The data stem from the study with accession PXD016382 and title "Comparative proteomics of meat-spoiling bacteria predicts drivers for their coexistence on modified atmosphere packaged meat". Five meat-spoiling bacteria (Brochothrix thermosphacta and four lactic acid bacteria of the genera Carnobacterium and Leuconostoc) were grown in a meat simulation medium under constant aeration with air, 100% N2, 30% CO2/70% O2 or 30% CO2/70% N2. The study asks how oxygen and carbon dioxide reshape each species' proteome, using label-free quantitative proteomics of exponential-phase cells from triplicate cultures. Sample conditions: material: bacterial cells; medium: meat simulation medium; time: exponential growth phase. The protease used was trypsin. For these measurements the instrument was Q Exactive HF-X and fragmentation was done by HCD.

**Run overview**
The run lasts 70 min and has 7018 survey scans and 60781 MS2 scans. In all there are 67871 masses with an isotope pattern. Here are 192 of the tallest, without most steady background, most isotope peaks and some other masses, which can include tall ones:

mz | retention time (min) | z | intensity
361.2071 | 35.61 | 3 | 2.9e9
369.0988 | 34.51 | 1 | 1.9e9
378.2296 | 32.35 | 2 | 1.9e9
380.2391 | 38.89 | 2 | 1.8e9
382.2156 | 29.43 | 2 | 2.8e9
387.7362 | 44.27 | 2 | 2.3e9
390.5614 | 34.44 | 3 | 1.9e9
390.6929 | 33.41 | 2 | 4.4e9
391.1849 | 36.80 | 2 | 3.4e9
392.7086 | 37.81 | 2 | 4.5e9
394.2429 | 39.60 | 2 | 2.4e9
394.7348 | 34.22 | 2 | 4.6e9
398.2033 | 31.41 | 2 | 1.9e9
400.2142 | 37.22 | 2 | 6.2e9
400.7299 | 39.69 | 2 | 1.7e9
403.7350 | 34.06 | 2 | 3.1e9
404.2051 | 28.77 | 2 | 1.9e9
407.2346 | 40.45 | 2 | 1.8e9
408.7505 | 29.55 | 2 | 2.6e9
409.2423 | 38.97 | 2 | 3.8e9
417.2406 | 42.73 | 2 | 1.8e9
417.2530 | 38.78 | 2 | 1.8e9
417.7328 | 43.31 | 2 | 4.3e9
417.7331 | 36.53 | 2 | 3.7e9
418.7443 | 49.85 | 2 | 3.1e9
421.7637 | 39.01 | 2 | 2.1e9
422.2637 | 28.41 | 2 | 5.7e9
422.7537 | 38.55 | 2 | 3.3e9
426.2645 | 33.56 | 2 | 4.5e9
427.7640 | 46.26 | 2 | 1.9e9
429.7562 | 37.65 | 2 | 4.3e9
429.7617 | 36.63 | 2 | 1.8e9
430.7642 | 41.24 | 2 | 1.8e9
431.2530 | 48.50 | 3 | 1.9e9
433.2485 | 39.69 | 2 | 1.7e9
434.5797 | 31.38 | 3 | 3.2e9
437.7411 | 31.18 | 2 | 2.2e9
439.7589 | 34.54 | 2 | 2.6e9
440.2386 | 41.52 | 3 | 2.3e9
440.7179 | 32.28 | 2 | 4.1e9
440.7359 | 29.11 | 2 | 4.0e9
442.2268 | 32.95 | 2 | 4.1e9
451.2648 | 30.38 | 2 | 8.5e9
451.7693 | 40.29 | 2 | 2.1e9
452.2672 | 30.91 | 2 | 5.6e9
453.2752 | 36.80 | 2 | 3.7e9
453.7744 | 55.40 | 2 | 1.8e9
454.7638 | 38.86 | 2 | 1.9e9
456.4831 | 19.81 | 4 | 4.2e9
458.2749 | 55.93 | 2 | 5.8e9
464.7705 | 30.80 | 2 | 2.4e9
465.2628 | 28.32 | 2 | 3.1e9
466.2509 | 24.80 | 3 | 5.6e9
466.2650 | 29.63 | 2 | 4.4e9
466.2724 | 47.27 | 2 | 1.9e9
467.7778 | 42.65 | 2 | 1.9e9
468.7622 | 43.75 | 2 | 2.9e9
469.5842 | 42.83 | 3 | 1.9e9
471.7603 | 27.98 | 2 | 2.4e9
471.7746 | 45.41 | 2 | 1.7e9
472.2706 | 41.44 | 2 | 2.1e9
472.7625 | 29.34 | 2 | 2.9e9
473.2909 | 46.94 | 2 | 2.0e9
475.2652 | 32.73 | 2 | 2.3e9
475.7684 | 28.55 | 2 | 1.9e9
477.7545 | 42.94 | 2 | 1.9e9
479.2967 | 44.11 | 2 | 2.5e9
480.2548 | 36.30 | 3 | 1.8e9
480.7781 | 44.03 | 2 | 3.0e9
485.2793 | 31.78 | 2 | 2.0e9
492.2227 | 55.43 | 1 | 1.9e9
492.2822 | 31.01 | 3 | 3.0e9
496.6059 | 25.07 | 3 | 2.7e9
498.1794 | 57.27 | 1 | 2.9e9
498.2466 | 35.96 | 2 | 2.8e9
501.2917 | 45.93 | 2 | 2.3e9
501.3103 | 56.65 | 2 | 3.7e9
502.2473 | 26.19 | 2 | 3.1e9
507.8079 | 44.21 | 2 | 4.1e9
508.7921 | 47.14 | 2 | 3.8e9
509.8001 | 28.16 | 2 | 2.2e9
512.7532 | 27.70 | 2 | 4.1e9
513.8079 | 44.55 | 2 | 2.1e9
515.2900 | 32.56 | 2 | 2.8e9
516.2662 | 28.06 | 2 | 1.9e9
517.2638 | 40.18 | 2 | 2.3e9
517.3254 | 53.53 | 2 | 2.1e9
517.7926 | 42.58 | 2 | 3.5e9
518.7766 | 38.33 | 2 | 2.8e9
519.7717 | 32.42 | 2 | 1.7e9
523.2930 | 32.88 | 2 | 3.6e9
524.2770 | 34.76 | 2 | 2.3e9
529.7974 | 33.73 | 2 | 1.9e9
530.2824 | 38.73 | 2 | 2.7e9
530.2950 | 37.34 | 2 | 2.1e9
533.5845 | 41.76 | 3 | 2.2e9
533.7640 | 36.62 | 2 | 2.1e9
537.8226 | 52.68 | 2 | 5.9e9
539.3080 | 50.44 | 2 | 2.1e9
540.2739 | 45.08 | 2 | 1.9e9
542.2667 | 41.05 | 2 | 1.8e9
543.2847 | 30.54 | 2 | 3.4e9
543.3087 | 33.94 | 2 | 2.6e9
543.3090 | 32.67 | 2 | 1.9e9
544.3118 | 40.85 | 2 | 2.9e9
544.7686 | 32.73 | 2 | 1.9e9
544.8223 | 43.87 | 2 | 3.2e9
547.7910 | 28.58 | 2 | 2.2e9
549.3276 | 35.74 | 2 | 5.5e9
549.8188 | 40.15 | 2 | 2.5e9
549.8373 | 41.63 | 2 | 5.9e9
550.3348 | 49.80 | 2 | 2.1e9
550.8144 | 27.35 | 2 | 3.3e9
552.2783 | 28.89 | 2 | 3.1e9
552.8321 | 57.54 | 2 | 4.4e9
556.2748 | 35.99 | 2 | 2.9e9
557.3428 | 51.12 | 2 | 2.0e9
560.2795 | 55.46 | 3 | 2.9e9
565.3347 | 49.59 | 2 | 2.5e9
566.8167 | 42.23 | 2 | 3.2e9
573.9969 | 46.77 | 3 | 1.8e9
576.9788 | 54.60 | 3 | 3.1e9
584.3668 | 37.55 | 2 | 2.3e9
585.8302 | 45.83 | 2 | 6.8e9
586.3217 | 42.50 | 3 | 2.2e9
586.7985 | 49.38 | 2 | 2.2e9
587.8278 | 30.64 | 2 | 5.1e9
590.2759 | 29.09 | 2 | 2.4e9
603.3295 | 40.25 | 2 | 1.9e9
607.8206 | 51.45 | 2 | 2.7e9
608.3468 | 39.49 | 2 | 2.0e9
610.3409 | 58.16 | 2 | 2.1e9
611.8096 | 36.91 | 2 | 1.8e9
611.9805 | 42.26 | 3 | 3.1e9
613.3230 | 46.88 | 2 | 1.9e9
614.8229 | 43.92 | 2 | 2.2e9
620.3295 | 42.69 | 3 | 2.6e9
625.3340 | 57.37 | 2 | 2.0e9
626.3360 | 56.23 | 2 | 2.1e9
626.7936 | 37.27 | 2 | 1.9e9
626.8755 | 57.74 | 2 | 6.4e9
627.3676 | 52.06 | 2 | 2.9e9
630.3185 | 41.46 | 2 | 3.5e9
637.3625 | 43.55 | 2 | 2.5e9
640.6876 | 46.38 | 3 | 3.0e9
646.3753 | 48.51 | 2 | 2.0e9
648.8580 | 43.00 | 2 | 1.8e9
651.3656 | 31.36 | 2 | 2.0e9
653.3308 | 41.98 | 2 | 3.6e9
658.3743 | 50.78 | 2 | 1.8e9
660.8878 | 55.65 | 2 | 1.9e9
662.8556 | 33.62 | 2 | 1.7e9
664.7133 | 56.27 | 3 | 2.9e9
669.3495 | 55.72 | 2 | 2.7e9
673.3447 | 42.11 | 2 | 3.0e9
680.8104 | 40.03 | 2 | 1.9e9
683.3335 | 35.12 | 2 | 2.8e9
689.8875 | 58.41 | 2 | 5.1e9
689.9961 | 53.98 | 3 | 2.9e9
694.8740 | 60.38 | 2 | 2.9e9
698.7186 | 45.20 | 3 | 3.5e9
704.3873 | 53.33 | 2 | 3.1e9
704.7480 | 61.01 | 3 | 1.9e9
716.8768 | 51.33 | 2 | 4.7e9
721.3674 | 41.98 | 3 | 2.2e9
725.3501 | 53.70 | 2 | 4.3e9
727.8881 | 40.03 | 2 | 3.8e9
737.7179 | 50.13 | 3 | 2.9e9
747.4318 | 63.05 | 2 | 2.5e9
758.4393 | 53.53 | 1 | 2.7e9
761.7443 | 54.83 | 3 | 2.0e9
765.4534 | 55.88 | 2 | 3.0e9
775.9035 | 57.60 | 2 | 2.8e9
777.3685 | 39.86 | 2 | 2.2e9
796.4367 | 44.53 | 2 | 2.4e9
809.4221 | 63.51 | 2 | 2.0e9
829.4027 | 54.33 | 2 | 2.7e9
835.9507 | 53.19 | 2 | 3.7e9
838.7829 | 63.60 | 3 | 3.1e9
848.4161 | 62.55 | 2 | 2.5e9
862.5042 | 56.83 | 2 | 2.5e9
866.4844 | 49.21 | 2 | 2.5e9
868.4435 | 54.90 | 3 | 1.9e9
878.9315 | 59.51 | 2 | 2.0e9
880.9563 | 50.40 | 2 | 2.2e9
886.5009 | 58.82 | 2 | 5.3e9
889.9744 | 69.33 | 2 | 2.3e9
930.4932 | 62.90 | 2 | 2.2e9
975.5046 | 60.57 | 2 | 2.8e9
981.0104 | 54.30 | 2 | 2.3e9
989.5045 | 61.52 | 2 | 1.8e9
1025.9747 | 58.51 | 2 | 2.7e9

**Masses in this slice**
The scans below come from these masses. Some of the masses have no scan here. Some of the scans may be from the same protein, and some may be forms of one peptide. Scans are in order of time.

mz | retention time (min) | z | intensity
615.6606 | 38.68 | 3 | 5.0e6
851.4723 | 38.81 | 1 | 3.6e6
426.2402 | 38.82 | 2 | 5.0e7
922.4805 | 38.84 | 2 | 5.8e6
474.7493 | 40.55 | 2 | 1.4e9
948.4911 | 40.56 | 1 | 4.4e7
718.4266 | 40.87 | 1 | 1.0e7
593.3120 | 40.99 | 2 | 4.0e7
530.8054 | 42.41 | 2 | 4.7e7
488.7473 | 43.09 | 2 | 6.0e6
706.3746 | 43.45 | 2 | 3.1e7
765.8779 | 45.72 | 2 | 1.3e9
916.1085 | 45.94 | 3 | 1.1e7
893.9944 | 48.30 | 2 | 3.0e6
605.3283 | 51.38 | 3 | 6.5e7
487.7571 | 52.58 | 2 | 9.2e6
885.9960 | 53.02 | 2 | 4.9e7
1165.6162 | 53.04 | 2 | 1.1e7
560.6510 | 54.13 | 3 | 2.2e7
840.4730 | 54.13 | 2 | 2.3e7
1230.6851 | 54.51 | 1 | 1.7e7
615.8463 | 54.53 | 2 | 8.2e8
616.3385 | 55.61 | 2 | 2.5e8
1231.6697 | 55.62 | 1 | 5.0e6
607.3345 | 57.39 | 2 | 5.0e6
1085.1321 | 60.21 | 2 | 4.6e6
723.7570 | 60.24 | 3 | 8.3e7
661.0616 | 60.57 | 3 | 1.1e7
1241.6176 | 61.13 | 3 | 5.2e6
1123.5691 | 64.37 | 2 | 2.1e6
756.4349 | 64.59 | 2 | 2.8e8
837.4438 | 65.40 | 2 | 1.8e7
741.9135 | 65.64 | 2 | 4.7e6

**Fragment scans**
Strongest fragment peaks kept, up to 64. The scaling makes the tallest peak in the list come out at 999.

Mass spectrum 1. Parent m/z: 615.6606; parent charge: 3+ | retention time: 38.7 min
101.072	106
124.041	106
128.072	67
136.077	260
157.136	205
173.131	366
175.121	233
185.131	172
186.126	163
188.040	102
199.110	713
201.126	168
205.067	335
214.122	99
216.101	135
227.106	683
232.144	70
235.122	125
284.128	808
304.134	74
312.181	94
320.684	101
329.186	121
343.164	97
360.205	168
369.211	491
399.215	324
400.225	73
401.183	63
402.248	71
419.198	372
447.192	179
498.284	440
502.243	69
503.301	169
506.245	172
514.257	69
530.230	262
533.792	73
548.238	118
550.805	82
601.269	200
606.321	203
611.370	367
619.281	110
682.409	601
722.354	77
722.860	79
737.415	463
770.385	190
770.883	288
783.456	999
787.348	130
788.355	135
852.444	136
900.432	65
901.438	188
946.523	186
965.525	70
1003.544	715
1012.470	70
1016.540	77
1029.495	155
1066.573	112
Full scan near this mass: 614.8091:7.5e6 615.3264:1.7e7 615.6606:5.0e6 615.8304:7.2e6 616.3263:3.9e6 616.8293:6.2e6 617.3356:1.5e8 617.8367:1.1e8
Proposed peptides:
1) IANTTNYTIDPHTAVGR via the M+1 peak - confident, 98%
Fragment annotation: y1 (175.121), y2 (232.144), y4 (402.248), y5 (503.301), y6^2+ (320.684), y7 (737.415), y7^2+ (369.211), y8 (852.444), y9 (965.525), y10 (1066.573), y10^2+ (533.792), b2 (185.131), b4 (400.225), y7-H2O^2+ (360.205), y11-H2O^2+ (606.321), a2 (157.136), int TAVG (329.186), immonium Y (136.077)

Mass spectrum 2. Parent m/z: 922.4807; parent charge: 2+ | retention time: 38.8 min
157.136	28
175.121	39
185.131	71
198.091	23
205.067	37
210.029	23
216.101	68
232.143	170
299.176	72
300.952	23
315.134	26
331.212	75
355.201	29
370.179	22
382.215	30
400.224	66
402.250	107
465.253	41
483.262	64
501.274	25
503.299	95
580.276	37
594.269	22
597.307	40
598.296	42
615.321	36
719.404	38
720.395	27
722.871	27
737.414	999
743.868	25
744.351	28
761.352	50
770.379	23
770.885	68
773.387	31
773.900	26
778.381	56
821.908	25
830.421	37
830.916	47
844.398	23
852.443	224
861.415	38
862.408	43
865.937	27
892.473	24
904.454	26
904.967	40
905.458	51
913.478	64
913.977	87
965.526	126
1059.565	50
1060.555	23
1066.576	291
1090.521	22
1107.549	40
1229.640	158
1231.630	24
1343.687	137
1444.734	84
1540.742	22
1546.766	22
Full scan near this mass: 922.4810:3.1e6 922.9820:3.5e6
Proposed peptides:
1) IANTTNYTIDPHTAVGR - confident, 99%
Fragment annotation: y1 (175.121), y2 (232.143), y3 (331.212), y4 (402.250), y5 (503.299), y7 (737.414), y8 (852.443), y9 (965.526), y10 (1066.576), y11 (1229.640), y12 (1343.687), y13 (1444.734), y13^2+ (722.871), y15^2+ (830.421), y16^2+ (865.937), b2 (185.131), b3 (299.176), b4 (400.224), b5 (501.274), b6 (615.321), b7 (778.381), b10 (1107.549), y7-H2O (719.404), y15-NH3^2+ (821.908), b4-H2O (382.215), b6-H2O (597.307), b6-NH3 (598.296), b7-NH3 (761.352), b8-H2O (861.415), b8-NH3 (862.408), b10-NH3 (1090.521), a2 (157.136), p-H2O^2+ (913.478), int NT-H2O (198.091), int NT (216.101), y15^2+ 13C (830.916), p-H2O^2+ 13C (913.977)

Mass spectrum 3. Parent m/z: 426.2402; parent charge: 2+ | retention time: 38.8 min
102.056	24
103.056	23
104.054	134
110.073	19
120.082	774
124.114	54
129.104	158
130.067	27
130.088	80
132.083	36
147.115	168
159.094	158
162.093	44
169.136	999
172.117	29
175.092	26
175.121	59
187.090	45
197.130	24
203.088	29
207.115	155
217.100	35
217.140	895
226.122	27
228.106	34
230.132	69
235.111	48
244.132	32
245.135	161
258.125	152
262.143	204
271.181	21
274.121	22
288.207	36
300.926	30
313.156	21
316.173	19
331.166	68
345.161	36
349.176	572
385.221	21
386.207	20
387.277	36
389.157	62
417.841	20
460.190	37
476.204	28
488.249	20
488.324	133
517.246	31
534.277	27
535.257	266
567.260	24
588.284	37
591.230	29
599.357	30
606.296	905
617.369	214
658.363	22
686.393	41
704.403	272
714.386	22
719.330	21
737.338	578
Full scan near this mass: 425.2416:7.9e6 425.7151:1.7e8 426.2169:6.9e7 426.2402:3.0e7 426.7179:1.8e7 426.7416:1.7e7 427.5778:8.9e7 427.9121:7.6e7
Proposed peptides:
1) FSETVLR - confident, 99%
Fragment annotation: y1 (175.121), y2 (288.207), y3 (387.277), y4 (488.324), y5 (617.369), y6 (704.403), b2 (235.111), y2-NH3 (271.181), y5-H2O (599.357), y6-H2O (686.393), b2-H2O (217.100), a2 (207.115), immonium E (102.056), immonium F (120.082)
Probable second peptide in the scan: IMAWSDK [z=2] - y1 (147.115), b2 (245.135), y2 (262.143), b3 (316.173), y3 (349.176), y4 (535.257), y5 (606.296), y6 (737.338)

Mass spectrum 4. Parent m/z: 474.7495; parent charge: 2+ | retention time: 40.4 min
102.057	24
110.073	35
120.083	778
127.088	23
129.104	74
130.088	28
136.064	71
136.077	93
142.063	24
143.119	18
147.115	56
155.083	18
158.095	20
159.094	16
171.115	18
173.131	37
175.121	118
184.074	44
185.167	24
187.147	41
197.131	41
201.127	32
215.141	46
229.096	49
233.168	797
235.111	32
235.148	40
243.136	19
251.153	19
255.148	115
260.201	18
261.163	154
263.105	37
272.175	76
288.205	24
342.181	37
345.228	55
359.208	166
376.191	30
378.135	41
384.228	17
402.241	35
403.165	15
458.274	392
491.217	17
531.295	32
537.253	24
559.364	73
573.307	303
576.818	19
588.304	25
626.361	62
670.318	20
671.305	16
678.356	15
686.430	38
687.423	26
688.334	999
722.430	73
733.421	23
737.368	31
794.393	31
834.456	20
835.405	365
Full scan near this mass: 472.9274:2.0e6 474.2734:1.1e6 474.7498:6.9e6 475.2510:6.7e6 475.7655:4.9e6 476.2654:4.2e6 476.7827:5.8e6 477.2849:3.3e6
Proposed peptides:
1) LFDDVSPR - confident, 99%
Fragment annotation: y1 (175.121), y2 (272.175), y3 (359.208), y4 (458.274), y5 (573.307), y6 (688.334), y7 (835.405), b2 (261.163), b3 (376.191), b4 (491.217), y1-NH3 (158.095), y2-NH3 (255.148), y3-NH3 (342.181), y6-H2O (670.318), y6-NH3 (671.305), a2 (233.168), int FD-CO (235.111), int FD (263.105), int FDD (378.135), immonium F (120.083)

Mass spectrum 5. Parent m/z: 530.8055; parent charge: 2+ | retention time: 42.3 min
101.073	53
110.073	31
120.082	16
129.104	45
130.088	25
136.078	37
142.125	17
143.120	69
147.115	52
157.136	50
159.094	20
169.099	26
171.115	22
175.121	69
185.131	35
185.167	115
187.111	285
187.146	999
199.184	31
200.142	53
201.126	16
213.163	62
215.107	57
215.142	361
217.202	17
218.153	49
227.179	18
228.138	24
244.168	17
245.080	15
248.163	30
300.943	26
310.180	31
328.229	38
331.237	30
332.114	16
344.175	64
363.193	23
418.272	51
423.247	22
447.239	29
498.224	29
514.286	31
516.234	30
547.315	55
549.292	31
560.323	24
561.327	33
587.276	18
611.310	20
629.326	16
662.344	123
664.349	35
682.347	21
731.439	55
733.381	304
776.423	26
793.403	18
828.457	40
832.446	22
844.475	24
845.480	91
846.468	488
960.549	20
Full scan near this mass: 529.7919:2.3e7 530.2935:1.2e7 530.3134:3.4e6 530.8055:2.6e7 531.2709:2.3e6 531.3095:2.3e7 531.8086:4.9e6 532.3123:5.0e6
Proposed peptides:
1) TLLADESLAK - confident, 99%
Fragment annotation: y1 (147.115), y2 (218.153), y3 (331.237), y4 (418.272), y5 (547.315), y6 (662.344), y7 (733.381), y8 (846.468), b2 (215.142), b3 (328.229), y1-H2O (129.104), y1-NH3 (130.088), y2-H2O (200.142), y2-NH3 (201.126), y8-H2O (828.457), a2 (187.146), int LA-CO (157.136), int LA (185.131), int LL-CO (199.184), int LL (227.179), int DE (245.080), int DES (332.114)
Probable second peptide in the scan: VLANLSVDTK [z=2] - b2 (213.163), y2 (248.163), y3 (363.193), y5 (549.292), y7 (776.423), y9 (960.549)

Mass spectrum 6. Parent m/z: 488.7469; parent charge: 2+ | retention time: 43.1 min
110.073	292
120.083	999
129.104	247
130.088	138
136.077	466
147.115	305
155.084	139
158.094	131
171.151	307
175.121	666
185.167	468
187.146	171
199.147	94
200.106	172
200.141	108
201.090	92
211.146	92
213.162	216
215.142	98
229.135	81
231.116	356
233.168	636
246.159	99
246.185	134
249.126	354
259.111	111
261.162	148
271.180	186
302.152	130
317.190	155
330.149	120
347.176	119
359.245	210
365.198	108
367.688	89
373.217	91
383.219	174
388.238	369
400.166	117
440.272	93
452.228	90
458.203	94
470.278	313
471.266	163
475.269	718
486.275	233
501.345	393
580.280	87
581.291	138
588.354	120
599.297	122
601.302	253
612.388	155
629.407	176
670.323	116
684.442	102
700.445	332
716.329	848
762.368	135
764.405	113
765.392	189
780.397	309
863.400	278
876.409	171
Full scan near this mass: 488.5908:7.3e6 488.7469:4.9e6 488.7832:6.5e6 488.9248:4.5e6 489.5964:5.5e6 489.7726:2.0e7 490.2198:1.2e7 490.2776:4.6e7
Compared with scan 4, the neutral mass is about 27.99 Da heavier. Shared peaks include scan 4's b2 and y1. Moved by the same mass: scan 4's y4 to 486.275, y5 to 601.302, y6 to 716.329, y7 to 863.400.
Proposed peptides:
1) LFDDVS(+27.99)PR - probable, 85%
Fragment annotation: y1 (175.121), y4 (486.275), y5 (601.302), y6 (716.329), y7 (863.400), b2 (261.162), y1-NH3 (158.094), a2 (233.168), immonium F (120.083)

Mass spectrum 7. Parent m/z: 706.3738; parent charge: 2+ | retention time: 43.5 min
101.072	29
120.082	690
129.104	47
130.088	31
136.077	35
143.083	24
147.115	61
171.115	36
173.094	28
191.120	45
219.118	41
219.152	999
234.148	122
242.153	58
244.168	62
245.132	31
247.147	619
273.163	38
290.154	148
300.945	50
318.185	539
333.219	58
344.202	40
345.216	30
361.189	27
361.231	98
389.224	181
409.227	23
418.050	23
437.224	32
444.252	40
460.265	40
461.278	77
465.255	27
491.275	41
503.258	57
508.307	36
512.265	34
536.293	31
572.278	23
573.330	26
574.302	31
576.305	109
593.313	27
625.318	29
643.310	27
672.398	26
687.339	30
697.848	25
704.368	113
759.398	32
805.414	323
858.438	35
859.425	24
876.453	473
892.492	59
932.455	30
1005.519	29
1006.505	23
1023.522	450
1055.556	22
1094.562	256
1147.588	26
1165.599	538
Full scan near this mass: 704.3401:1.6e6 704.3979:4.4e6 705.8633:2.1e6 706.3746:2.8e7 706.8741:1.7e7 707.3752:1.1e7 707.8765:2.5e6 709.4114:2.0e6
Proposed peptides:
1) FVAAFATQDQVSK - confident, 99%
Fragment annotation: y1 (147.115), y2 (234.148), y3 (333.219), y4 (461.278), y5 (576.305), y6 (704.368), y7 (805.414), y8 (876.453), y9 (1023.522), y9^2+ (512.265), y10 (1094.562), y11 (1165.599), b2 (247.147), b3 (318.185), b4 (389.224), b5 (536.293), y1-H2O (129.104), y1-NH3 (130.088), y4-NH3 (444.252), y6-NH3 (687.339), y8-H2O (858.438), y8-NH3 (859.425), y9-H2O (1005.519), y9-NH3 (1006.505), y9-H2O^2+ (503.258), y11-H2O (1147.588), y11-H2O^2+ (574.302), a2 (219.152), int AA (143.083), int VA (171.115), int AT (173.094), int VAA (242.153), int AAF (290.154), int AAFA (361.189), immonium Q (101.072), immonium F (120.082)

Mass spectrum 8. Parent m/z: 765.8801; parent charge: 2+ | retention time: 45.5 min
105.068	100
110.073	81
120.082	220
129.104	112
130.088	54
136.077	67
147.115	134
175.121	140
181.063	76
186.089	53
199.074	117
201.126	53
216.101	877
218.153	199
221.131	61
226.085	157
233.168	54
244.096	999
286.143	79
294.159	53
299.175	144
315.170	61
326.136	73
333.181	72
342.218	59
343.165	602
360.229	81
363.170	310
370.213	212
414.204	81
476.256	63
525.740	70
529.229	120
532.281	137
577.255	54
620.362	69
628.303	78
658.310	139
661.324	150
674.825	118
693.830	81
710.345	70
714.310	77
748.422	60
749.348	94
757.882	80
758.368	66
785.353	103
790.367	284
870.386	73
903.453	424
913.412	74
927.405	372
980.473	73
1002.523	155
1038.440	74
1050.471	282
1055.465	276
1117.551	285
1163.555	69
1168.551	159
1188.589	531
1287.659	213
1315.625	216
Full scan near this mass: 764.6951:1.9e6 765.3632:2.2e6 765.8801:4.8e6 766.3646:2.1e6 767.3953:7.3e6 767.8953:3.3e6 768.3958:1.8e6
Proposed peptides:
1) NEVADVIEEGDNVK - confident, 99%
Fragment annotation: y1 (147.115), y3 (360.229), y5 (532.281), y6 (661.324), y7 (790.367), y8 (903.453), y9 (1002.523), y10 (1117.551), y11 (1188.589), y12 (1287.659), b2 (244.096), b3 (343.165), b4 (414.204), b5 (529.229), b6 (628.303), y1-H2O (129.104), y1-NH3 (130.088), y3-H2O (342.218), b2-H2O (226.085), b3-NH3 (326.136), a2 (216.101), a3 (315.170), int VAD (286.143)

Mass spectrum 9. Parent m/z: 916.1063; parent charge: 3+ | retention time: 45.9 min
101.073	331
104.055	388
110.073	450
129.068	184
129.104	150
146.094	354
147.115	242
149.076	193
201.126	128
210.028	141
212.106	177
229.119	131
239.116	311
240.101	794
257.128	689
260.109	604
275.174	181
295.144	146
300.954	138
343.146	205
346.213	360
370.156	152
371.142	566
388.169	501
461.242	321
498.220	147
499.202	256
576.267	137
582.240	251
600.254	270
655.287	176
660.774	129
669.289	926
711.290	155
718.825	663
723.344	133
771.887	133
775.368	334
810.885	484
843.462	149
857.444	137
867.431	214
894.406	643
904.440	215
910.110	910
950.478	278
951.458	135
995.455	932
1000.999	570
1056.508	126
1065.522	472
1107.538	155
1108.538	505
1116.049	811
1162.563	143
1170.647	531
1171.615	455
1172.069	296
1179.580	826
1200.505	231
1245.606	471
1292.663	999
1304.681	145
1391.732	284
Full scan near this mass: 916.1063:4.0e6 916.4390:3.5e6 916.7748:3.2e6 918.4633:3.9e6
Proposed peptides:
1) QQMQTETADNAHVIAITGNFDDAQK - confident, 99%
Fragment annotation: y1 (147.115), y2 (275.174), y3 (346.213), y4 (461.242), y5 (576.267), y6 (723.344), y8 (894.406), y9 (995.455), y10 (1108.538), y11 (1179.580), y12 (1292.663), y13 (1391.732), y16^2+ (857.444), y18^2+ (950.478), y19^2+ (1000.999), y20^2+ (1065.522), y21^2+ (1116.049), y23^2+ (1245.606), b2 (257.128), b3 (388.169), y1-H2O (129.104), y11-NH3 (1162.563), y20-H2O^2+ (1056.508), y21-NH3^2+ (1107.538), b2-H2O (239.116), b2-NH3 (240.101), b3-H2O (370.156), b3-NH3 (371.142), b4-H2O (498.220), b4-NH3 (499.202), b5-NH3 (600.254), b11-H2O (1200.505), b12-H2O^2+ (669.289), b13-H2O^2+ (718.825), b14-H2O^2+ (775.368), b15-H2O^2+ (810.885), b16-H2O^2+ (867.431), a1 (101.073), p-H2O^3+ (910.110), int QM (260.109), immonium M (104.055), immonium H (110.073)

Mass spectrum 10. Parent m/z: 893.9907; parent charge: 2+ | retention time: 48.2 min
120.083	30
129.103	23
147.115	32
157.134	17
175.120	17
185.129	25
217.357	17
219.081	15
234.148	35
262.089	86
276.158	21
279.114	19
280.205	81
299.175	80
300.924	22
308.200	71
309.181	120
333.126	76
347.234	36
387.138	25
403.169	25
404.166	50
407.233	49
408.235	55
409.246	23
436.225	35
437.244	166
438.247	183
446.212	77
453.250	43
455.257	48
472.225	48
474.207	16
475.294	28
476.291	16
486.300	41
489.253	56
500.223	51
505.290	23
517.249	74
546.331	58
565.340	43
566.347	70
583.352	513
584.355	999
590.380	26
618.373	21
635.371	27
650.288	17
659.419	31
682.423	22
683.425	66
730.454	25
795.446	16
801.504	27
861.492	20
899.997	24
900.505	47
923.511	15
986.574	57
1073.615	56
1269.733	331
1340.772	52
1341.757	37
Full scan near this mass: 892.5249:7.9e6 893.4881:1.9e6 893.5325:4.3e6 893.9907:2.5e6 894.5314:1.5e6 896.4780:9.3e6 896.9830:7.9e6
Proposed peptides:
1) ALNM(+15.99)APVSGQAALAQLSK via the M+1 peak - confident, 99%
Fragment annotation: y1 (147.115), y2 (234.148), y3 (347.234), y4 (475.294), y5 (546.331), y6 (659.419), y7 (730.454), y10 (986.574), y11 (1073.615), y13 (1269.733), y13^2+ (635.371), y14 (1340.772), b2 (185.129), b3 (299.175), b4 (446.212), b5 (517.249), y1-H2O (129.103), b5-CH4SO (453.250), b5-NH3 (500.223), a2 (157.134), a5 (489.253), p-CH4SO^2+ (861.492), int NM(+15.99)A (333.126)

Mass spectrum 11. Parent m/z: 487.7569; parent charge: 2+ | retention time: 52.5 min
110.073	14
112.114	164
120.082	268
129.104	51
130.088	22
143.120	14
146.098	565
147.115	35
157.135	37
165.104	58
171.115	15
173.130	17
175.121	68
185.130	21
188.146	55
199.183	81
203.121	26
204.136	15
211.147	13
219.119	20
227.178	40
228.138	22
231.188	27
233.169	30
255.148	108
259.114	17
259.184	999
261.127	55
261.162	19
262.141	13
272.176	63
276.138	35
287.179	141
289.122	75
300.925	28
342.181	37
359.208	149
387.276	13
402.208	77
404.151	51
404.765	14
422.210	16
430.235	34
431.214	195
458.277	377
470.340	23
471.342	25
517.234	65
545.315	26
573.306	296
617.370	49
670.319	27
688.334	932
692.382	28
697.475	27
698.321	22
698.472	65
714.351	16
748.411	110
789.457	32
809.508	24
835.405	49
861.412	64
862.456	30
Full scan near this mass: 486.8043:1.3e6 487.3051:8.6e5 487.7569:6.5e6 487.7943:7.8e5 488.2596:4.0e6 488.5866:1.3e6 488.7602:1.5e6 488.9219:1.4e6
Against scan 4, the neutral mass is about 26.01 Da heavier. Shared peaks include scan 4's y1, y2, y3, y4, y5, y6 and y7. Moved by the same mass: scan 4's b2 to 287.179, b3 to 402.208, b4 to 517.234.
Proposed peptides:
1) (+26.02)-LFDDVSPR - probable, 85%
Fragment annotation: y1 (175.121), y2 (272.176), y3 (359.208), y4 (458.277), y5 (573.306), y6 (688.334), y7 (835.405), b2 (287.179), b3 (402.208), b4 (517.234), y2-NH3 (255.148), y3-NH3 (342.181), y6-H2O (670.319), a1 (112.114), a2 (259.184), immonium F (120.082)

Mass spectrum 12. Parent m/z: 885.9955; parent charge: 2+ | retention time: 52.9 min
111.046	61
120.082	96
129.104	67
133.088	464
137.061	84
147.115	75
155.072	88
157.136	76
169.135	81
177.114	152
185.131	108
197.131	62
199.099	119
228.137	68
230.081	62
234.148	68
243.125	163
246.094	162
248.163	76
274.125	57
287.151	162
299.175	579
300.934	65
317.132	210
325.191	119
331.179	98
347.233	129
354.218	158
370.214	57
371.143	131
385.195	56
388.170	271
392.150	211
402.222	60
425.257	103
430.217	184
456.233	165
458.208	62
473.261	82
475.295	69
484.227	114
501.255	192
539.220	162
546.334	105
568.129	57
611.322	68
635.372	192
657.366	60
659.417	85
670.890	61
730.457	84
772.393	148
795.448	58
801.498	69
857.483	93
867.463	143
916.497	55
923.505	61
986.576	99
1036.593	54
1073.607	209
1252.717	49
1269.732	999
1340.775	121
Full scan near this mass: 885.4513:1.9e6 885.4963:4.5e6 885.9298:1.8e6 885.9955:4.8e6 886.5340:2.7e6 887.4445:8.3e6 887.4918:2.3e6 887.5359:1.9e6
Proposed peptides:
1) ALNMAPVSGQAALAQLSK via the M+1 peak - confident, 99%
Fragment annotation: y1 (147.115), y2 (234.148), y3 (347.233), y4 (475.295), y5 (546.334), y6 (659.417), y7 (730.457), y8 (801.498), y10 (986.576), y11 (1073.607), y13 (1269.732), y13^2+ (635.372), y14 (1340.775), y14^2+ (670.890), b2 (185.131), b3 (299.175), b4 (430.217), b5 (501.255), y1-H2O (129.104), y13-NH3 (1252.717), b5-NH3 (484.227), a2 (157.136), a4 (402.222), a5 (473.261), int PV-CO (169.135), int PV (197.131), int LN (228.137), int NM (246.094), int NMA (317.132)

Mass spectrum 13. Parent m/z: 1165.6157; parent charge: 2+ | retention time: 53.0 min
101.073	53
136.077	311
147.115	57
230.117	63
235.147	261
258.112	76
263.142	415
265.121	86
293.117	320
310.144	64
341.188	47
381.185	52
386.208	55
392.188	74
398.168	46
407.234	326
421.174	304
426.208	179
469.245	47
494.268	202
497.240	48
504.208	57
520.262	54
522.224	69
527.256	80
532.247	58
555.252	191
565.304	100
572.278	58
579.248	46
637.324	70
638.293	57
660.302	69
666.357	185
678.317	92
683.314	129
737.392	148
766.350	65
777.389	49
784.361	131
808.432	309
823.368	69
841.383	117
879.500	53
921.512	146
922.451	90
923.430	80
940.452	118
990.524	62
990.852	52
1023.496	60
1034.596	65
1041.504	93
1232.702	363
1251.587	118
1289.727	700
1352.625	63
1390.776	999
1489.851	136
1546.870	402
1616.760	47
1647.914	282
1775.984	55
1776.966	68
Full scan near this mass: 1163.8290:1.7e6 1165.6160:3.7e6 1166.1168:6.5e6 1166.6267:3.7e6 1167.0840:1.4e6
Proposed peptides:
1) YVYEQTGVTGPTLIAATASPYK - confident, 99%
Fragment annotation: y1 (147.115), y3 (407.234), y4 (494.268), y5 (565.304), y6 (666.357), y7 (737.392), y8 (808.432), y9 (921.512), y10 (1034.596), y12 (1232.702), y13 (1289.727), y14 (1390.776), y15 (1489.851), y16 (1546.870), y17 (1647.914), y18 (1775.984), b2 (263.142), b3 (426.208), b4 (555.252), b5 (683.314), b6 (784.361), b7 (841.383), b8 (940.452), b9 (1041.504), b6-H2O (766.350), b7-H2O (823.368), b8-H2O (922.451), b8-NH3 (923.430), b9-H2O (1023.496), a2 (235.147), a4 (527.256), int QT (230.117), int EQ (258.112), int YE-CO (265.121), int YE (293.117), int QTGV (386.208), int VYE (392.188), int YEQ (421.174), int YEQT (522.224), immonium Q (101.073), immonium Y (136.077)

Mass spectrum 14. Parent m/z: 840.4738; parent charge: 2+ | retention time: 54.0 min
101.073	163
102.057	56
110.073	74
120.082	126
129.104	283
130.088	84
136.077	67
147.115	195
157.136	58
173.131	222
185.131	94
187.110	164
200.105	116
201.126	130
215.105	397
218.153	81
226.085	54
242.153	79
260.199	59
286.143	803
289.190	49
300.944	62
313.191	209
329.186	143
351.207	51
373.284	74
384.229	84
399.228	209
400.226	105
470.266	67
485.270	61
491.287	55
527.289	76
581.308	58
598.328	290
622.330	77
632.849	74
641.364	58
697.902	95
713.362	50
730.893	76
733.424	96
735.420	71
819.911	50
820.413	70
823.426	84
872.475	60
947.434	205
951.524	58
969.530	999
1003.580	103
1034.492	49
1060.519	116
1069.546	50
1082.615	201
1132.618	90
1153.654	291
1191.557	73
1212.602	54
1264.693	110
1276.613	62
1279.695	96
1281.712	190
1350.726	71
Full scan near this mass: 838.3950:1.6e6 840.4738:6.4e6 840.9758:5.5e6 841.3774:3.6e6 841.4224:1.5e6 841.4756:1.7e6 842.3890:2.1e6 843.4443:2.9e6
Proposed peptides:
1) DVALQALPHLMTTAAK - confident, 99%
Fragment annotation: y1 (147.115), y2 (218.153), y3 (289.190), y5 (491.287), y6 (622.330), y7 (735.420), y8 (872.475), y9 (969.530), y9^2+ (485.270), y10 (1082.615), y11 (1153.654), y12 (1281.712), y12^2+ (641.364), y13^2+ (697.902), y14^2+ (733.424), b2 (215.105), b3 (286.143), b4 (399.228), b5 (527.289), b6 (598.328), y1-H2O (129.104), y1-NH3 (130.088), y2-NH3 (201.126), y9-H2O (951.524), y12-NH3 (1264.693), y12-NH3^2+ (632.849), a2 (187.110), int AL-CO (157.136), int AL (185.131), int QA (200.105), int LQ (242.153), int ALQ (313.191), int ALQA (384.229), immonium Q (101.073), immonium H (110.073)
Probable second peptide in the scan: TVQAFESTEEAIIIK [z=2] - y2 (260.199), b3 (329.186), y3 (373.284), b4 (400.226), y9 (1003.580), y10 (1132.618), y11 (1279.695), y12 (1350.726)

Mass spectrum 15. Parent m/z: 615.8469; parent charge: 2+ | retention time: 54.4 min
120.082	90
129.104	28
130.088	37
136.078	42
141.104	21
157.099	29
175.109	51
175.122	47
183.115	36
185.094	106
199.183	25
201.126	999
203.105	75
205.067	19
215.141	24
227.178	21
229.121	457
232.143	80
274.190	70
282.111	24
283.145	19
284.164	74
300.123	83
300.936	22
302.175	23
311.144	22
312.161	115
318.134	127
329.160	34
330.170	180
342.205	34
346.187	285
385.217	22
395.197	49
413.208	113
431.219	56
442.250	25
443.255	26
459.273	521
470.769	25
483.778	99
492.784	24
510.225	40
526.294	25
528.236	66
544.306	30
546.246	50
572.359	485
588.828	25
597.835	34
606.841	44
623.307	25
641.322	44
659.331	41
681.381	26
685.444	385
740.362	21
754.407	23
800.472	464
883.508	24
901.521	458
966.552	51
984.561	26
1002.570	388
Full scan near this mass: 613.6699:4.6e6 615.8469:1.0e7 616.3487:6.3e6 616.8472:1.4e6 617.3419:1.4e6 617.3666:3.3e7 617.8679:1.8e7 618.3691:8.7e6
Proposed peptides:
1) DLTTDLLINGR - confident, 99%
Fragment annotation: y1 (175.122), y2 (232.143), y3 (346.187), y4 (459.273), y5 (572.359), y6 (685.444), y7 (800.472), y8 (901.521), y9 (1002.570), b2 (229.121), b3 (330.170), b4 (431.219), b5 (546.246), b6 (659.331), y3-NH3 (329.160), y4-NH3 (442.250), y8-H2O (883.508), y9-H2O (984.561), y9-H2O^2+ (492.784), b3-H2O (312.161), b4-H2O (413.208), b5-H2O (528.236), b6-H2O (641.322), b7-H2O (754.407), a2 (201.126), a3 (302.175), p-H2O^2+ (606.841), int TT-CO (175.109), int TT-H2O (185.094), int LL-CO (199.183), int TT (203.105), int LT (215.141), int LL (227.178), int TTD-H2O (300.123), int TTD (318.134), int DLL (342.205), int TDLL (443.255)

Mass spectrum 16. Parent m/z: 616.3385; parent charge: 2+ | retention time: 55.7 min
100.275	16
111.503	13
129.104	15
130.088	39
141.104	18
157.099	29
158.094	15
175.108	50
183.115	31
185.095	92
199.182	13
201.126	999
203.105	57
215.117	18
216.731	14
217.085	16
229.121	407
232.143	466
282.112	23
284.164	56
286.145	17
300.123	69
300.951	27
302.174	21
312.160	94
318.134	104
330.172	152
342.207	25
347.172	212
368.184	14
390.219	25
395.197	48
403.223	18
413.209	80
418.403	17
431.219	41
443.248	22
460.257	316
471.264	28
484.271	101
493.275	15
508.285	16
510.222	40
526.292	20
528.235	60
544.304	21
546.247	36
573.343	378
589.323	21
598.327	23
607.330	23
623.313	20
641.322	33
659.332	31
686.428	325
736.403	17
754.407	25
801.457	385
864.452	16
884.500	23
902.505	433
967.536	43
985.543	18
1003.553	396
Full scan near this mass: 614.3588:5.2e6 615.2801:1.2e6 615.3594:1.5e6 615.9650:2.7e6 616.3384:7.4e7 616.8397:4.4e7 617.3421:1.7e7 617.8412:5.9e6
Relative to scan 15, this peptide measures about 0.98 Da heavier. The peaks in common include that scan's b2, b3, b4, b5, b6 and y2. Shifted by that mass: that scan's y3 to 347.172, y4 to 460.257, y5 to 573.343, y6 to 686.428, y7 to 801.457.
Proposed peptides:
1) DLTTDLLIN(+0.98)GR - confident, 99%
Fragment annotation: y2 (232.143), y3 (347.172), y4 (460.257), y5 (573.343), y6 (686.428), y7 (801.457), y8 (902.505), y9 (1003.553), b2 (229.121), b3 (330.172), b4 (431.219), b5 (546.247), b6 (659.332), y1-NH3 (158.094), y2-NH3 (215.117), y8-H2O (884.500), y9-H2O (985.543), y9-H2O^2+ (493.275), b3-H2O (312.160), b4-H2O (413.209), b5-H2O (528.235), b6-H2O (641.322), b7-H2O (754.407), a2 (201.126), a3 (302.174), a4 (403.223), p-H2O^2+ (607.330), int TT-CO (175.108), int TT-H2O (185.095), int TT (203.105), int TD (217.085), int IN(+0.98)G (286.145), int TTD-H2O (300.123), int TTD (318.134), int DLL (342.207)

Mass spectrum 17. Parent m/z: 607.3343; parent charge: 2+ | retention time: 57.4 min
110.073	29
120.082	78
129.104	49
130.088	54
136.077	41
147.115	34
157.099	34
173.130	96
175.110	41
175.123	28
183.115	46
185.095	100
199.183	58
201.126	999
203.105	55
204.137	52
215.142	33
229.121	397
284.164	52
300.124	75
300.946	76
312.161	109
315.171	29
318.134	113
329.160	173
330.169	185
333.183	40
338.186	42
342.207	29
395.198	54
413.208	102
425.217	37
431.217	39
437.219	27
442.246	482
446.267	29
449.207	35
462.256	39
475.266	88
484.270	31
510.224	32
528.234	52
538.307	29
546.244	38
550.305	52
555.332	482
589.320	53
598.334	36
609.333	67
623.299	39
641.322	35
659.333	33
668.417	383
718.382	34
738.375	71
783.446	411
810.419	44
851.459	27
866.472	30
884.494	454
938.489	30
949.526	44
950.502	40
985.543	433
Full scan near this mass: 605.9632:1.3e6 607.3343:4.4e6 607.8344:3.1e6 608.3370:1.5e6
Against scan 15, this peptide measures about 17.03 Da lighter. The peaks in common include scan 15's b2, b3, b4, b5, b6 and y1. Moved by the same mass: that scan's y3 to 329.160, y4 to 442.246, y5 to 555.332, y6 to 668.417, y7 to 783.446.
Proposed peptides:
1) DLTTDLLIN(-17.03)GR - likely, 75%
Fragment annotation: y1 (175.123), y3 (329.160), y4 (442.246), y5 (555.332), y6 (668.417), y7 (783.446), y8 (884.494), y9 (985.543), b2 (229.121), b3 (330.169), b4 (431.217), b5 (546.244), b6 (659.333), y4-NH3 (425.217), y5-NH3 (538.307), y9-H2O^2+ (484.270), b3-H2O (312.161), b4-H2O (413.208), b5-H2O (528.234), b6-H2O (641.322), a2 (201.126), int TT-CO (175.110), int TT-H2O (185.095), int TT (203.105), int LT (215.142), int TTD-H2O (300.124), int TTD (318.134), int DLL (342.207)

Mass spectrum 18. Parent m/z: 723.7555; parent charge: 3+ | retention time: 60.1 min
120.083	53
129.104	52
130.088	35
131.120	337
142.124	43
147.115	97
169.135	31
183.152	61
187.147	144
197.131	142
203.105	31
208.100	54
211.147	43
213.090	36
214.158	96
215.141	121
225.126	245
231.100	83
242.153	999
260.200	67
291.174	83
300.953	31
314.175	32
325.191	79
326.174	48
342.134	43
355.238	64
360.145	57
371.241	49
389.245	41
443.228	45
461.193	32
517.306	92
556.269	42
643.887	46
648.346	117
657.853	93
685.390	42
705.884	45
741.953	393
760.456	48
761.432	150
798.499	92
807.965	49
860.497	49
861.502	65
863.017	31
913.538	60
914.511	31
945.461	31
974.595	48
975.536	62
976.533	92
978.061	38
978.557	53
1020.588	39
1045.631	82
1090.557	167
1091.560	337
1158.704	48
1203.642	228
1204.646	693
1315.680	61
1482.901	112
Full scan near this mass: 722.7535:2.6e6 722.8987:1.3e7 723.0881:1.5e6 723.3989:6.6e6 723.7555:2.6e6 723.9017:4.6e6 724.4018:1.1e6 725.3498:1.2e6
Proposed peptides:
1) ITETEIPVQIATLFNKPVR - confident, 98%
Fragment annotation: y3 (371.241), y6 (760.456), y8 (974.595), y9 (1045.631), y10 (1158.704), y11^2+ (643.887), y13 (1482.901), y13^2+ (741.953), y14^2+ (798.499), y15^2+ (863.017), y16^2+ (913.538), y17^2+ (978.061), b2 (215.141), b2-H2O (197.131), b3-H2O (326.174), b5-H2O (556.269), a2 (187.147), int PVQ (325.191), int ETE-H2O (342.134), int ETE (360.145), int TETE (461.193), immonium F (120.083), y17^2+ 13C (978.557)
Probable second peptide in the scan: LQIDDVLMQELK [z=2] - y1 (147.115), b2 (242.153), y2 (260.200), b3 (355.238), y3 (389.245), y4 (517.306), y5 (648.346), y6 (761.432), y7 (860.497), y8 (975.536), y9 (1090.557), y10 (1203.642)

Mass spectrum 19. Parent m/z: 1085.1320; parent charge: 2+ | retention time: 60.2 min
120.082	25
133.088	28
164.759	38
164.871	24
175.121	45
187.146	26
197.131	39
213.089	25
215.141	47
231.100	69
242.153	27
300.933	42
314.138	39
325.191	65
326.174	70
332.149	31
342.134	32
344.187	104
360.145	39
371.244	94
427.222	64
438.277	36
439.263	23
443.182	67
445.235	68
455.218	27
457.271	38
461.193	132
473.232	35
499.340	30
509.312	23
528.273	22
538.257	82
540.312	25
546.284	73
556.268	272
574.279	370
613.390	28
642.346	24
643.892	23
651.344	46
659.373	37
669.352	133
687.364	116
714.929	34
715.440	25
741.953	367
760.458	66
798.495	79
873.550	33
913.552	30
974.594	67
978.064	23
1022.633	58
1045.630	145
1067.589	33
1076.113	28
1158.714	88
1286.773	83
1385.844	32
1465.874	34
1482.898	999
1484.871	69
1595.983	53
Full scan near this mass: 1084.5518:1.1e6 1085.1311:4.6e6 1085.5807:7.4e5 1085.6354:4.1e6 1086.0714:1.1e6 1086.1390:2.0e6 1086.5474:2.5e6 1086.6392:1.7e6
Same neutral mass as scan 18, at another charge and at about the same time. Recurring here: scan 18's y8, y9, y10, y11^2+, y13, y13^2+, y14^2+ and y17^2+.
Proposed peptides:
1) ITETEIPVQIATLFNKPVR - confident, 99%
Fragment annotation: y1 (175.121), y3 (371.244), y4 (499.340), y5 (613.390), y6 (760.458), y7 (873.550), y8 (974.594), y9 (1045.630), y10 (1158.714), y11 (1286.773), y11^2+ (643.892), y12 (1385.844), y13 (1482.898), y13^2+ (741.953), y14 (1595.983), y14^2+ (798.495), y17^2+ (978.064), b2 (215.141), b3 (344.187), b4 (445.235), b5 (574.279), b6 (687.364), y13-NH3 (1465.874), b2-H2O (197.131), b3-H2O (326.174), b4-H2O (427.222), b5-H2O (556.268), b6-H2O (669.352), a2 (187.146), a5 (546.284), a6 (659.373), int TE-H2O (213.089), int TE (231.100), int QI (242.153), int TET-H2O (314.138), int PVQ (325.191), int TET (332.149), int ETE-H2O (342.134), int ETE (360.145), int IPVQ (438.277), int EIPV (439.263), int TETE (461.193), int ETEI (473.232), int PVQIA (509.312), immonium F (120.082)

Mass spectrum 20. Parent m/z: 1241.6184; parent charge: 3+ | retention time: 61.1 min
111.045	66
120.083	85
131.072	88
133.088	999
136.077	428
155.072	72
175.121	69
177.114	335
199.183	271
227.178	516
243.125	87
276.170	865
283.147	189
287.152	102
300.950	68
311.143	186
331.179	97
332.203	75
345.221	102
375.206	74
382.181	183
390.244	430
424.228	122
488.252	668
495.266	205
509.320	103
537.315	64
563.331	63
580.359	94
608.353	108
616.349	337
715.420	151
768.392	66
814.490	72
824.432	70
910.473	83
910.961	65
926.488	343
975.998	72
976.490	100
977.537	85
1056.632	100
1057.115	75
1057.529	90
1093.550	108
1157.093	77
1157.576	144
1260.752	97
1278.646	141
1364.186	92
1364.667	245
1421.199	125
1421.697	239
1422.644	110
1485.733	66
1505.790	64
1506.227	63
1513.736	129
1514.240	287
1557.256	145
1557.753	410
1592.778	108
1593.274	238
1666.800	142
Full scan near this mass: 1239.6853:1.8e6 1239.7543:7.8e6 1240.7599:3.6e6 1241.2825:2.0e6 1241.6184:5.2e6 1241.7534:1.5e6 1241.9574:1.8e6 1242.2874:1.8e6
Proposed peptides:
1) LLYFASGQNGDEIQAYMTALQEN(+0.98)GEYVVKPDTR via the M+1 peak - possible, 55%
2) LLYFASGQNGDEIQ(+0.98)AYMTALQENGEYVVKPDTR via the M+1 peak - unlikely, 15%
3) LLYFASGQNGDEIQAYMTALQENGEYVVKPDTR via the M+2 peak - unlikely, 5%
4) LLYFASGQN(+0.98)GDEIQAYMTALQENGEYVVKPDTR via the M+1 peak - unlikely, 5%
A deamidated peptide is hard to tell from a heavier isotope of the unmodified one.
Fragment annotation, assuming the first: y1 (175.121), y2 (276.170), y4 (488.252), y5 (616.349), y6 (715.420), y7 (814.490), y11 (1278.646), y16^2+ (910.961), y17^2+ (976.490), y19^2+ (1093.550), y20^2+ (1157.576), y24^2+ (1364.667), y25^2+ (1421.697), y27^2+ (1514.240), y28^2+ (1557.753), y29^2+ (1593.274), y30^2+ (1666.800), b2 (227.178), b3 (390.244), b4 (537.315), b5 (608.353), a2 (199.183), a4 (509.320), a5 (580.359), int YF-CO (283.147), int YF (311.143), int YFA (382.181), int LYF (424.228), int LYFA (495.266), immonium F (120.083), immonium Y (136.077)

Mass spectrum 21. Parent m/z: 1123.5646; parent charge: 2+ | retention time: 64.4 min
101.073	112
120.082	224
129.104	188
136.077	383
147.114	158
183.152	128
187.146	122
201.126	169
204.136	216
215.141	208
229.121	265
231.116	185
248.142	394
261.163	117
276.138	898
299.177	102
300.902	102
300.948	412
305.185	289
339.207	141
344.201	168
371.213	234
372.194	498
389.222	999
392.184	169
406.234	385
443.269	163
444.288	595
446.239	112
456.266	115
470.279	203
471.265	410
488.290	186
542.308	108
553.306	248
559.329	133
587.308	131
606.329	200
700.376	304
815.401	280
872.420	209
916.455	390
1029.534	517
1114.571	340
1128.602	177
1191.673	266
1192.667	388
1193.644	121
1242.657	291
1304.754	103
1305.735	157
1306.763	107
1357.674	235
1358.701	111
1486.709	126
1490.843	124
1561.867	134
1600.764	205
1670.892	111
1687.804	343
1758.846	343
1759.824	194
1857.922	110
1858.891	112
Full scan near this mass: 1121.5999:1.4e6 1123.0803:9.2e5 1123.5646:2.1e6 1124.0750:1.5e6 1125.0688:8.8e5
Proposed peptides:
1) QFIVASNEN(+0.98)NVLTDFFTTGK - probable, 90%
2) QFIVASNENN(+0.98)VLTDFFTTGK - unlikely, 10%
Positional isomers that this scan does not fully resolve.
Fragment annotation, assuming the first: y1 (147.114), y2 (204.136), y3 (305.185), y4 (406.234), y5 (553.306), y6 (700.376), y7 (815.401), y8 (916.455), y9 (1029.534), y10 (1128.602), y11 (1242.657), y12 (1357.674), y13 (1486.709), y14 (1600.764), y15 (1687.804), y16 (1758.846), y17 (1857.922), b2 (276.138), b3 (389.222), b4 (488.290), b5 (559.329), y1-H2O (129.104), b3-H2O (371.213), b3-NH3 (372.194), b4-H2O (470.279), b4-NH3 (471.265), b5-NH3 (542.308), b8-NH3 (872.420), a1 (101.073), a2 (248.142), p-H2O^2+ (1114.571), int LT-CO (187.146), int LT (215.141), int FI (261.163), immonium F (120.082)

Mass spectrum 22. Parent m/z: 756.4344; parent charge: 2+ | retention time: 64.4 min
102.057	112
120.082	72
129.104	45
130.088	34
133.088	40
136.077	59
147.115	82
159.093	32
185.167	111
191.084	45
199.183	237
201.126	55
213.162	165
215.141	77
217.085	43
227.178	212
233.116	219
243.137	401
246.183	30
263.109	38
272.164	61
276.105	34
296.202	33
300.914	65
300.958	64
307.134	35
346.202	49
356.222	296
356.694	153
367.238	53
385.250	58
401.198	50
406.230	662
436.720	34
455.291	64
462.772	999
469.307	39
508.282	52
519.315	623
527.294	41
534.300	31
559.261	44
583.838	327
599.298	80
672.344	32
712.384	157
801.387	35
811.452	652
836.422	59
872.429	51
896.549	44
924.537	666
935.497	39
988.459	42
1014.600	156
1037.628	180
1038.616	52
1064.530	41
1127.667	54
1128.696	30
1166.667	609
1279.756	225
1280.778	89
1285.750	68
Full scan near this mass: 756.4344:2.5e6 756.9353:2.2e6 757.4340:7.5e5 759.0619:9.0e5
Proposed peptides:
1) RGDAAQLVILELVD - confident, 99%
Fragment annotation: y2 (233.116), y3 (346.202), b6 (599.298), b7 (712.384), b7^2+ (356.694), b8 (811.452), b8^2+ (406.230), b9 (924.537), b9^2+ (462.772), b10 (1037.628), b10^2+ (519.315), b11 (1166.667), b11^2+ (583.838), b12 (1279.756), int LV-CO (185.167), int IL-CO (199.183), int LV (213.162), int LE-CO (215.141), int IL (227.178), int LE (243.137), int ILE (356.222), int VILE (455.291), int ILEL (469.307), immonium E (102.057)

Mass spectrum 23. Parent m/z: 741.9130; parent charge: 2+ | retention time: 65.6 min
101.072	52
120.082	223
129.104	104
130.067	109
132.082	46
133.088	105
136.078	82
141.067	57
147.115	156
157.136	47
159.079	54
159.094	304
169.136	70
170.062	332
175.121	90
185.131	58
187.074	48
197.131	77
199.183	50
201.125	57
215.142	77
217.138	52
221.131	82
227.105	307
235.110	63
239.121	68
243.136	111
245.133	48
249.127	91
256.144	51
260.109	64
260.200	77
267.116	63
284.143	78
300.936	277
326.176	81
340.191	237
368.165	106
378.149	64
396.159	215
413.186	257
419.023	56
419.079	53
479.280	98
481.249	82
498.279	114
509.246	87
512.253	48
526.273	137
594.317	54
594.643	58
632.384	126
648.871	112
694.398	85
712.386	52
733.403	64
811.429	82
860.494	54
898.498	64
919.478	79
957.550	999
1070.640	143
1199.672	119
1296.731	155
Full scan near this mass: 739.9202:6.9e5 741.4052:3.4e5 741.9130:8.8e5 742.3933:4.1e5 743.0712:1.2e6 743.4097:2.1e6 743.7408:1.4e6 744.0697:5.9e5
Proposed peptides:
1) WPEIPLDWSVLK - confident, 99%
Fragment annotation: y1 (147.115), y2 (260.200), y5 (632.384), y7 (860.494), y8 (957.550), y8^2+ (479.280), y9 (1070.640), y10 (1199.672), y11 (1296.731), y11^2+ (648.871), b2 (284.143), b3 (413.186), b4 (526.273), y1-H2O (129.104), a2 (256.144), a4 (498.279), p-NH3^2+ (733.403), int PLD (326.176), int PEI (340.191), int PLDW (512.253), immonium W (159.094)

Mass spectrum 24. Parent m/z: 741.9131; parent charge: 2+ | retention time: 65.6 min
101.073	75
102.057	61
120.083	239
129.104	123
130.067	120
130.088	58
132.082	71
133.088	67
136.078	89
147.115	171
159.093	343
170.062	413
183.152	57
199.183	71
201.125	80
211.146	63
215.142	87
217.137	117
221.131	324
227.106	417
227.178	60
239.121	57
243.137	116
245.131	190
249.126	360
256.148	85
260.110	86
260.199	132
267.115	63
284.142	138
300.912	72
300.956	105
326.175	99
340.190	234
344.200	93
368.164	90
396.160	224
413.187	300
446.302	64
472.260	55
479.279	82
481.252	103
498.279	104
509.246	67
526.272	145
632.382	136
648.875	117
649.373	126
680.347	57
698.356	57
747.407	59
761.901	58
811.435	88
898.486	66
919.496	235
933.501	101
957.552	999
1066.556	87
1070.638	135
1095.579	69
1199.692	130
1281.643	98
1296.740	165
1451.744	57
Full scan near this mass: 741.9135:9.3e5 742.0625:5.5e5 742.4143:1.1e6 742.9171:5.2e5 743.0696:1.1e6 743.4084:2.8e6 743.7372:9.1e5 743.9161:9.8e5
The same precursor as scan 23 and at about the same time. Recurring here: that scan's y2, y5, y8, y8^2+, y9, y10, y11 and y11^2+.
Proposed peptides:
1) WPEIPLDWSVLK - confident, 99%
Fragment annotation: y1 (147.115), y2 (260.199), y4 (446.302), y5 (632.382), y6 (747.407), y8 (957.552), y8^2+ (479.279), y9 (1070.638), y10 (1199.692), y11 (1296.740), y11^2+ (648.875), b2 (284.142), b3 (413.187), b4 (526.272), y1-H2O (129.104), y1-NH3 (130.088), a2 (256.148), a4 (498.279), int PLD (326.175), int PEI (340.190), int PLDWSV (698.356), immonium E (102.057), immonium W (159.093), y11^2+ 13C (649.373)

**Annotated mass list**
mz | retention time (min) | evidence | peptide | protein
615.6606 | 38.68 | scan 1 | IANTTNYTIDPHTAVGR via the M+1 peak | Threonine synthase (A0AB35G119)
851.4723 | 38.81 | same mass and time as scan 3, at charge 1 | FSETVLR | Threonine synthase (A0AB35G119)
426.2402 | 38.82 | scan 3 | FSETVLR | Threonine synthase (A0AB35G119)
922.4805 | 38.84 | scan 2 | IANTTNYTIDPHTAVGR | Threonine synthase (A0AB35G119)
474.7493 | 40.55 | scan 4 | LFDDVSPR | rplQ
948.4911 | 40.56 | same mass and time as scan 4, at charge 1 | LFDDVSPR | rplQ
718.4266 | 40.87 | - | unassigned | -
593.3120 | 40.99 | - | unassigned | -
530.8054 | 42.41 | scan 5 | TLLADESLAK | a variant or close relative of Threonine synthase (A0AB35G119)
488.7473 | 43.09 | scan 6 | LFDDVS(+27.99)PR | rplQ
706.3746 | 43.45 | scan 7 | FVAAFATQDQVSK | Threonine synthase (A0AB35G119)
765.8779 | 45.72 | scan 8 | NEVADVIEEGDNVK | rplQ
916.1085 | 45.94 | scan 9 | QQMQTETADNAHVIAITGNFDDAQK | Threonine synthase (A0AB35G119)
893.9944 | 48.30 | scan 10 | ALNM(+15.99)APVSGQAALAQLSK via the M+1 peak | Threonine synthase (A0AB35G119)
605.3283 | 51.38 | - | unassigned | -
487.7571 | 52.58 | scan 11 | (+26.02)-LFDDVSPR | rplQ
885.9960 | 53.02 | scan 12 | ALNMAPVSGQAALAQLSK via the M+1 peak | Threonine synthase (A0AB35G119)
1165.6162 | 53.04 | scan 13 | YVYEQTGVTGPTLIAATASPYK | Threonine synthase (A0AB35G119)
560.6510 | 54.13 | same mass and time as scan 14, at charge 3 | DVALQALPHLMTTAAK | Threonine synthase (A0AB35G119)
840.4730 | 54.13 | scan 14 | DVALQALPHLMTTAAK | Threonine synthase (A0AB35G119)
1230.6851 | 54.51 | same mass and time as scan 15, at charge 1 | DLTTDLLINGR | rplQ
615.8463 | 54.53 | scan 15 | DLTTDLLINGR | rplQ
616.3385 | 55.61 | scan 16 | DLTTDLLIN(+0.98)GR | rplQ
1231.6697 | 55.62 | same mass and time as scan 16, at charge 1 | DLTTDLLIN(+0.98)GR | rplQ
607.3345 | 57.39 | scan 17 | DLTTDLLIN(-17.03)GR (uncertain) | rplQ, if the peptide is right
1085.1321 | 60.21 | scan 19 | ITETEIPVQIATLFNKPVR | Threonine synthase (A0AB35G119)
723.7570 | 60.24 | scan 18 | ITETEIPVQIATLFNKPVR | Threonine synthase (A0AB35G119)
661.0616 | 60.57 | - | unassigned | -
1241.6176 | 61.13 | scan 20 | LLYFASGQNGDEIQAYMTALQEN(+0.98)GEYVVKPDTR via the M+1 peak (uncertain) | Threonine synthase (A0AB35G119)
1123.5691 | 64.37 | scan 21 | QFIVASNEN(+0.98)NVLTDFFTTGK (site uncertain) | Threonine synthase (A0AB35G119)
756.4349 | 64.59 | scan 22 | RGDAAQLVILELVD | rplQ
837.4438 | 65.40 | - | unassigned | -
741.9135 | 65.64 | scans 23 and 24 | WPEIPLDWSVLK | Threonine synthase (A0AB35G119)

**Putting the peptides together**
- Scans 1, 2, 3, 5, 7, 9, 10, 12, 13, 14, 18, 19, 20, 21, 23 and 24: 12 peptides of Threonine synthase (KII88_07870, A0AB35G119) or of its close relatives.
- Scans 4, 6, 8, 11, 15, 16 and 22: 4 peptides of Large ribosomal subunit protein bL17 (rplQ, A0AB35FZM9). These scans cover residues 19-29, 68-81, 89-96 and 114-127 of its 127 residues. Scan 17 may belong here too.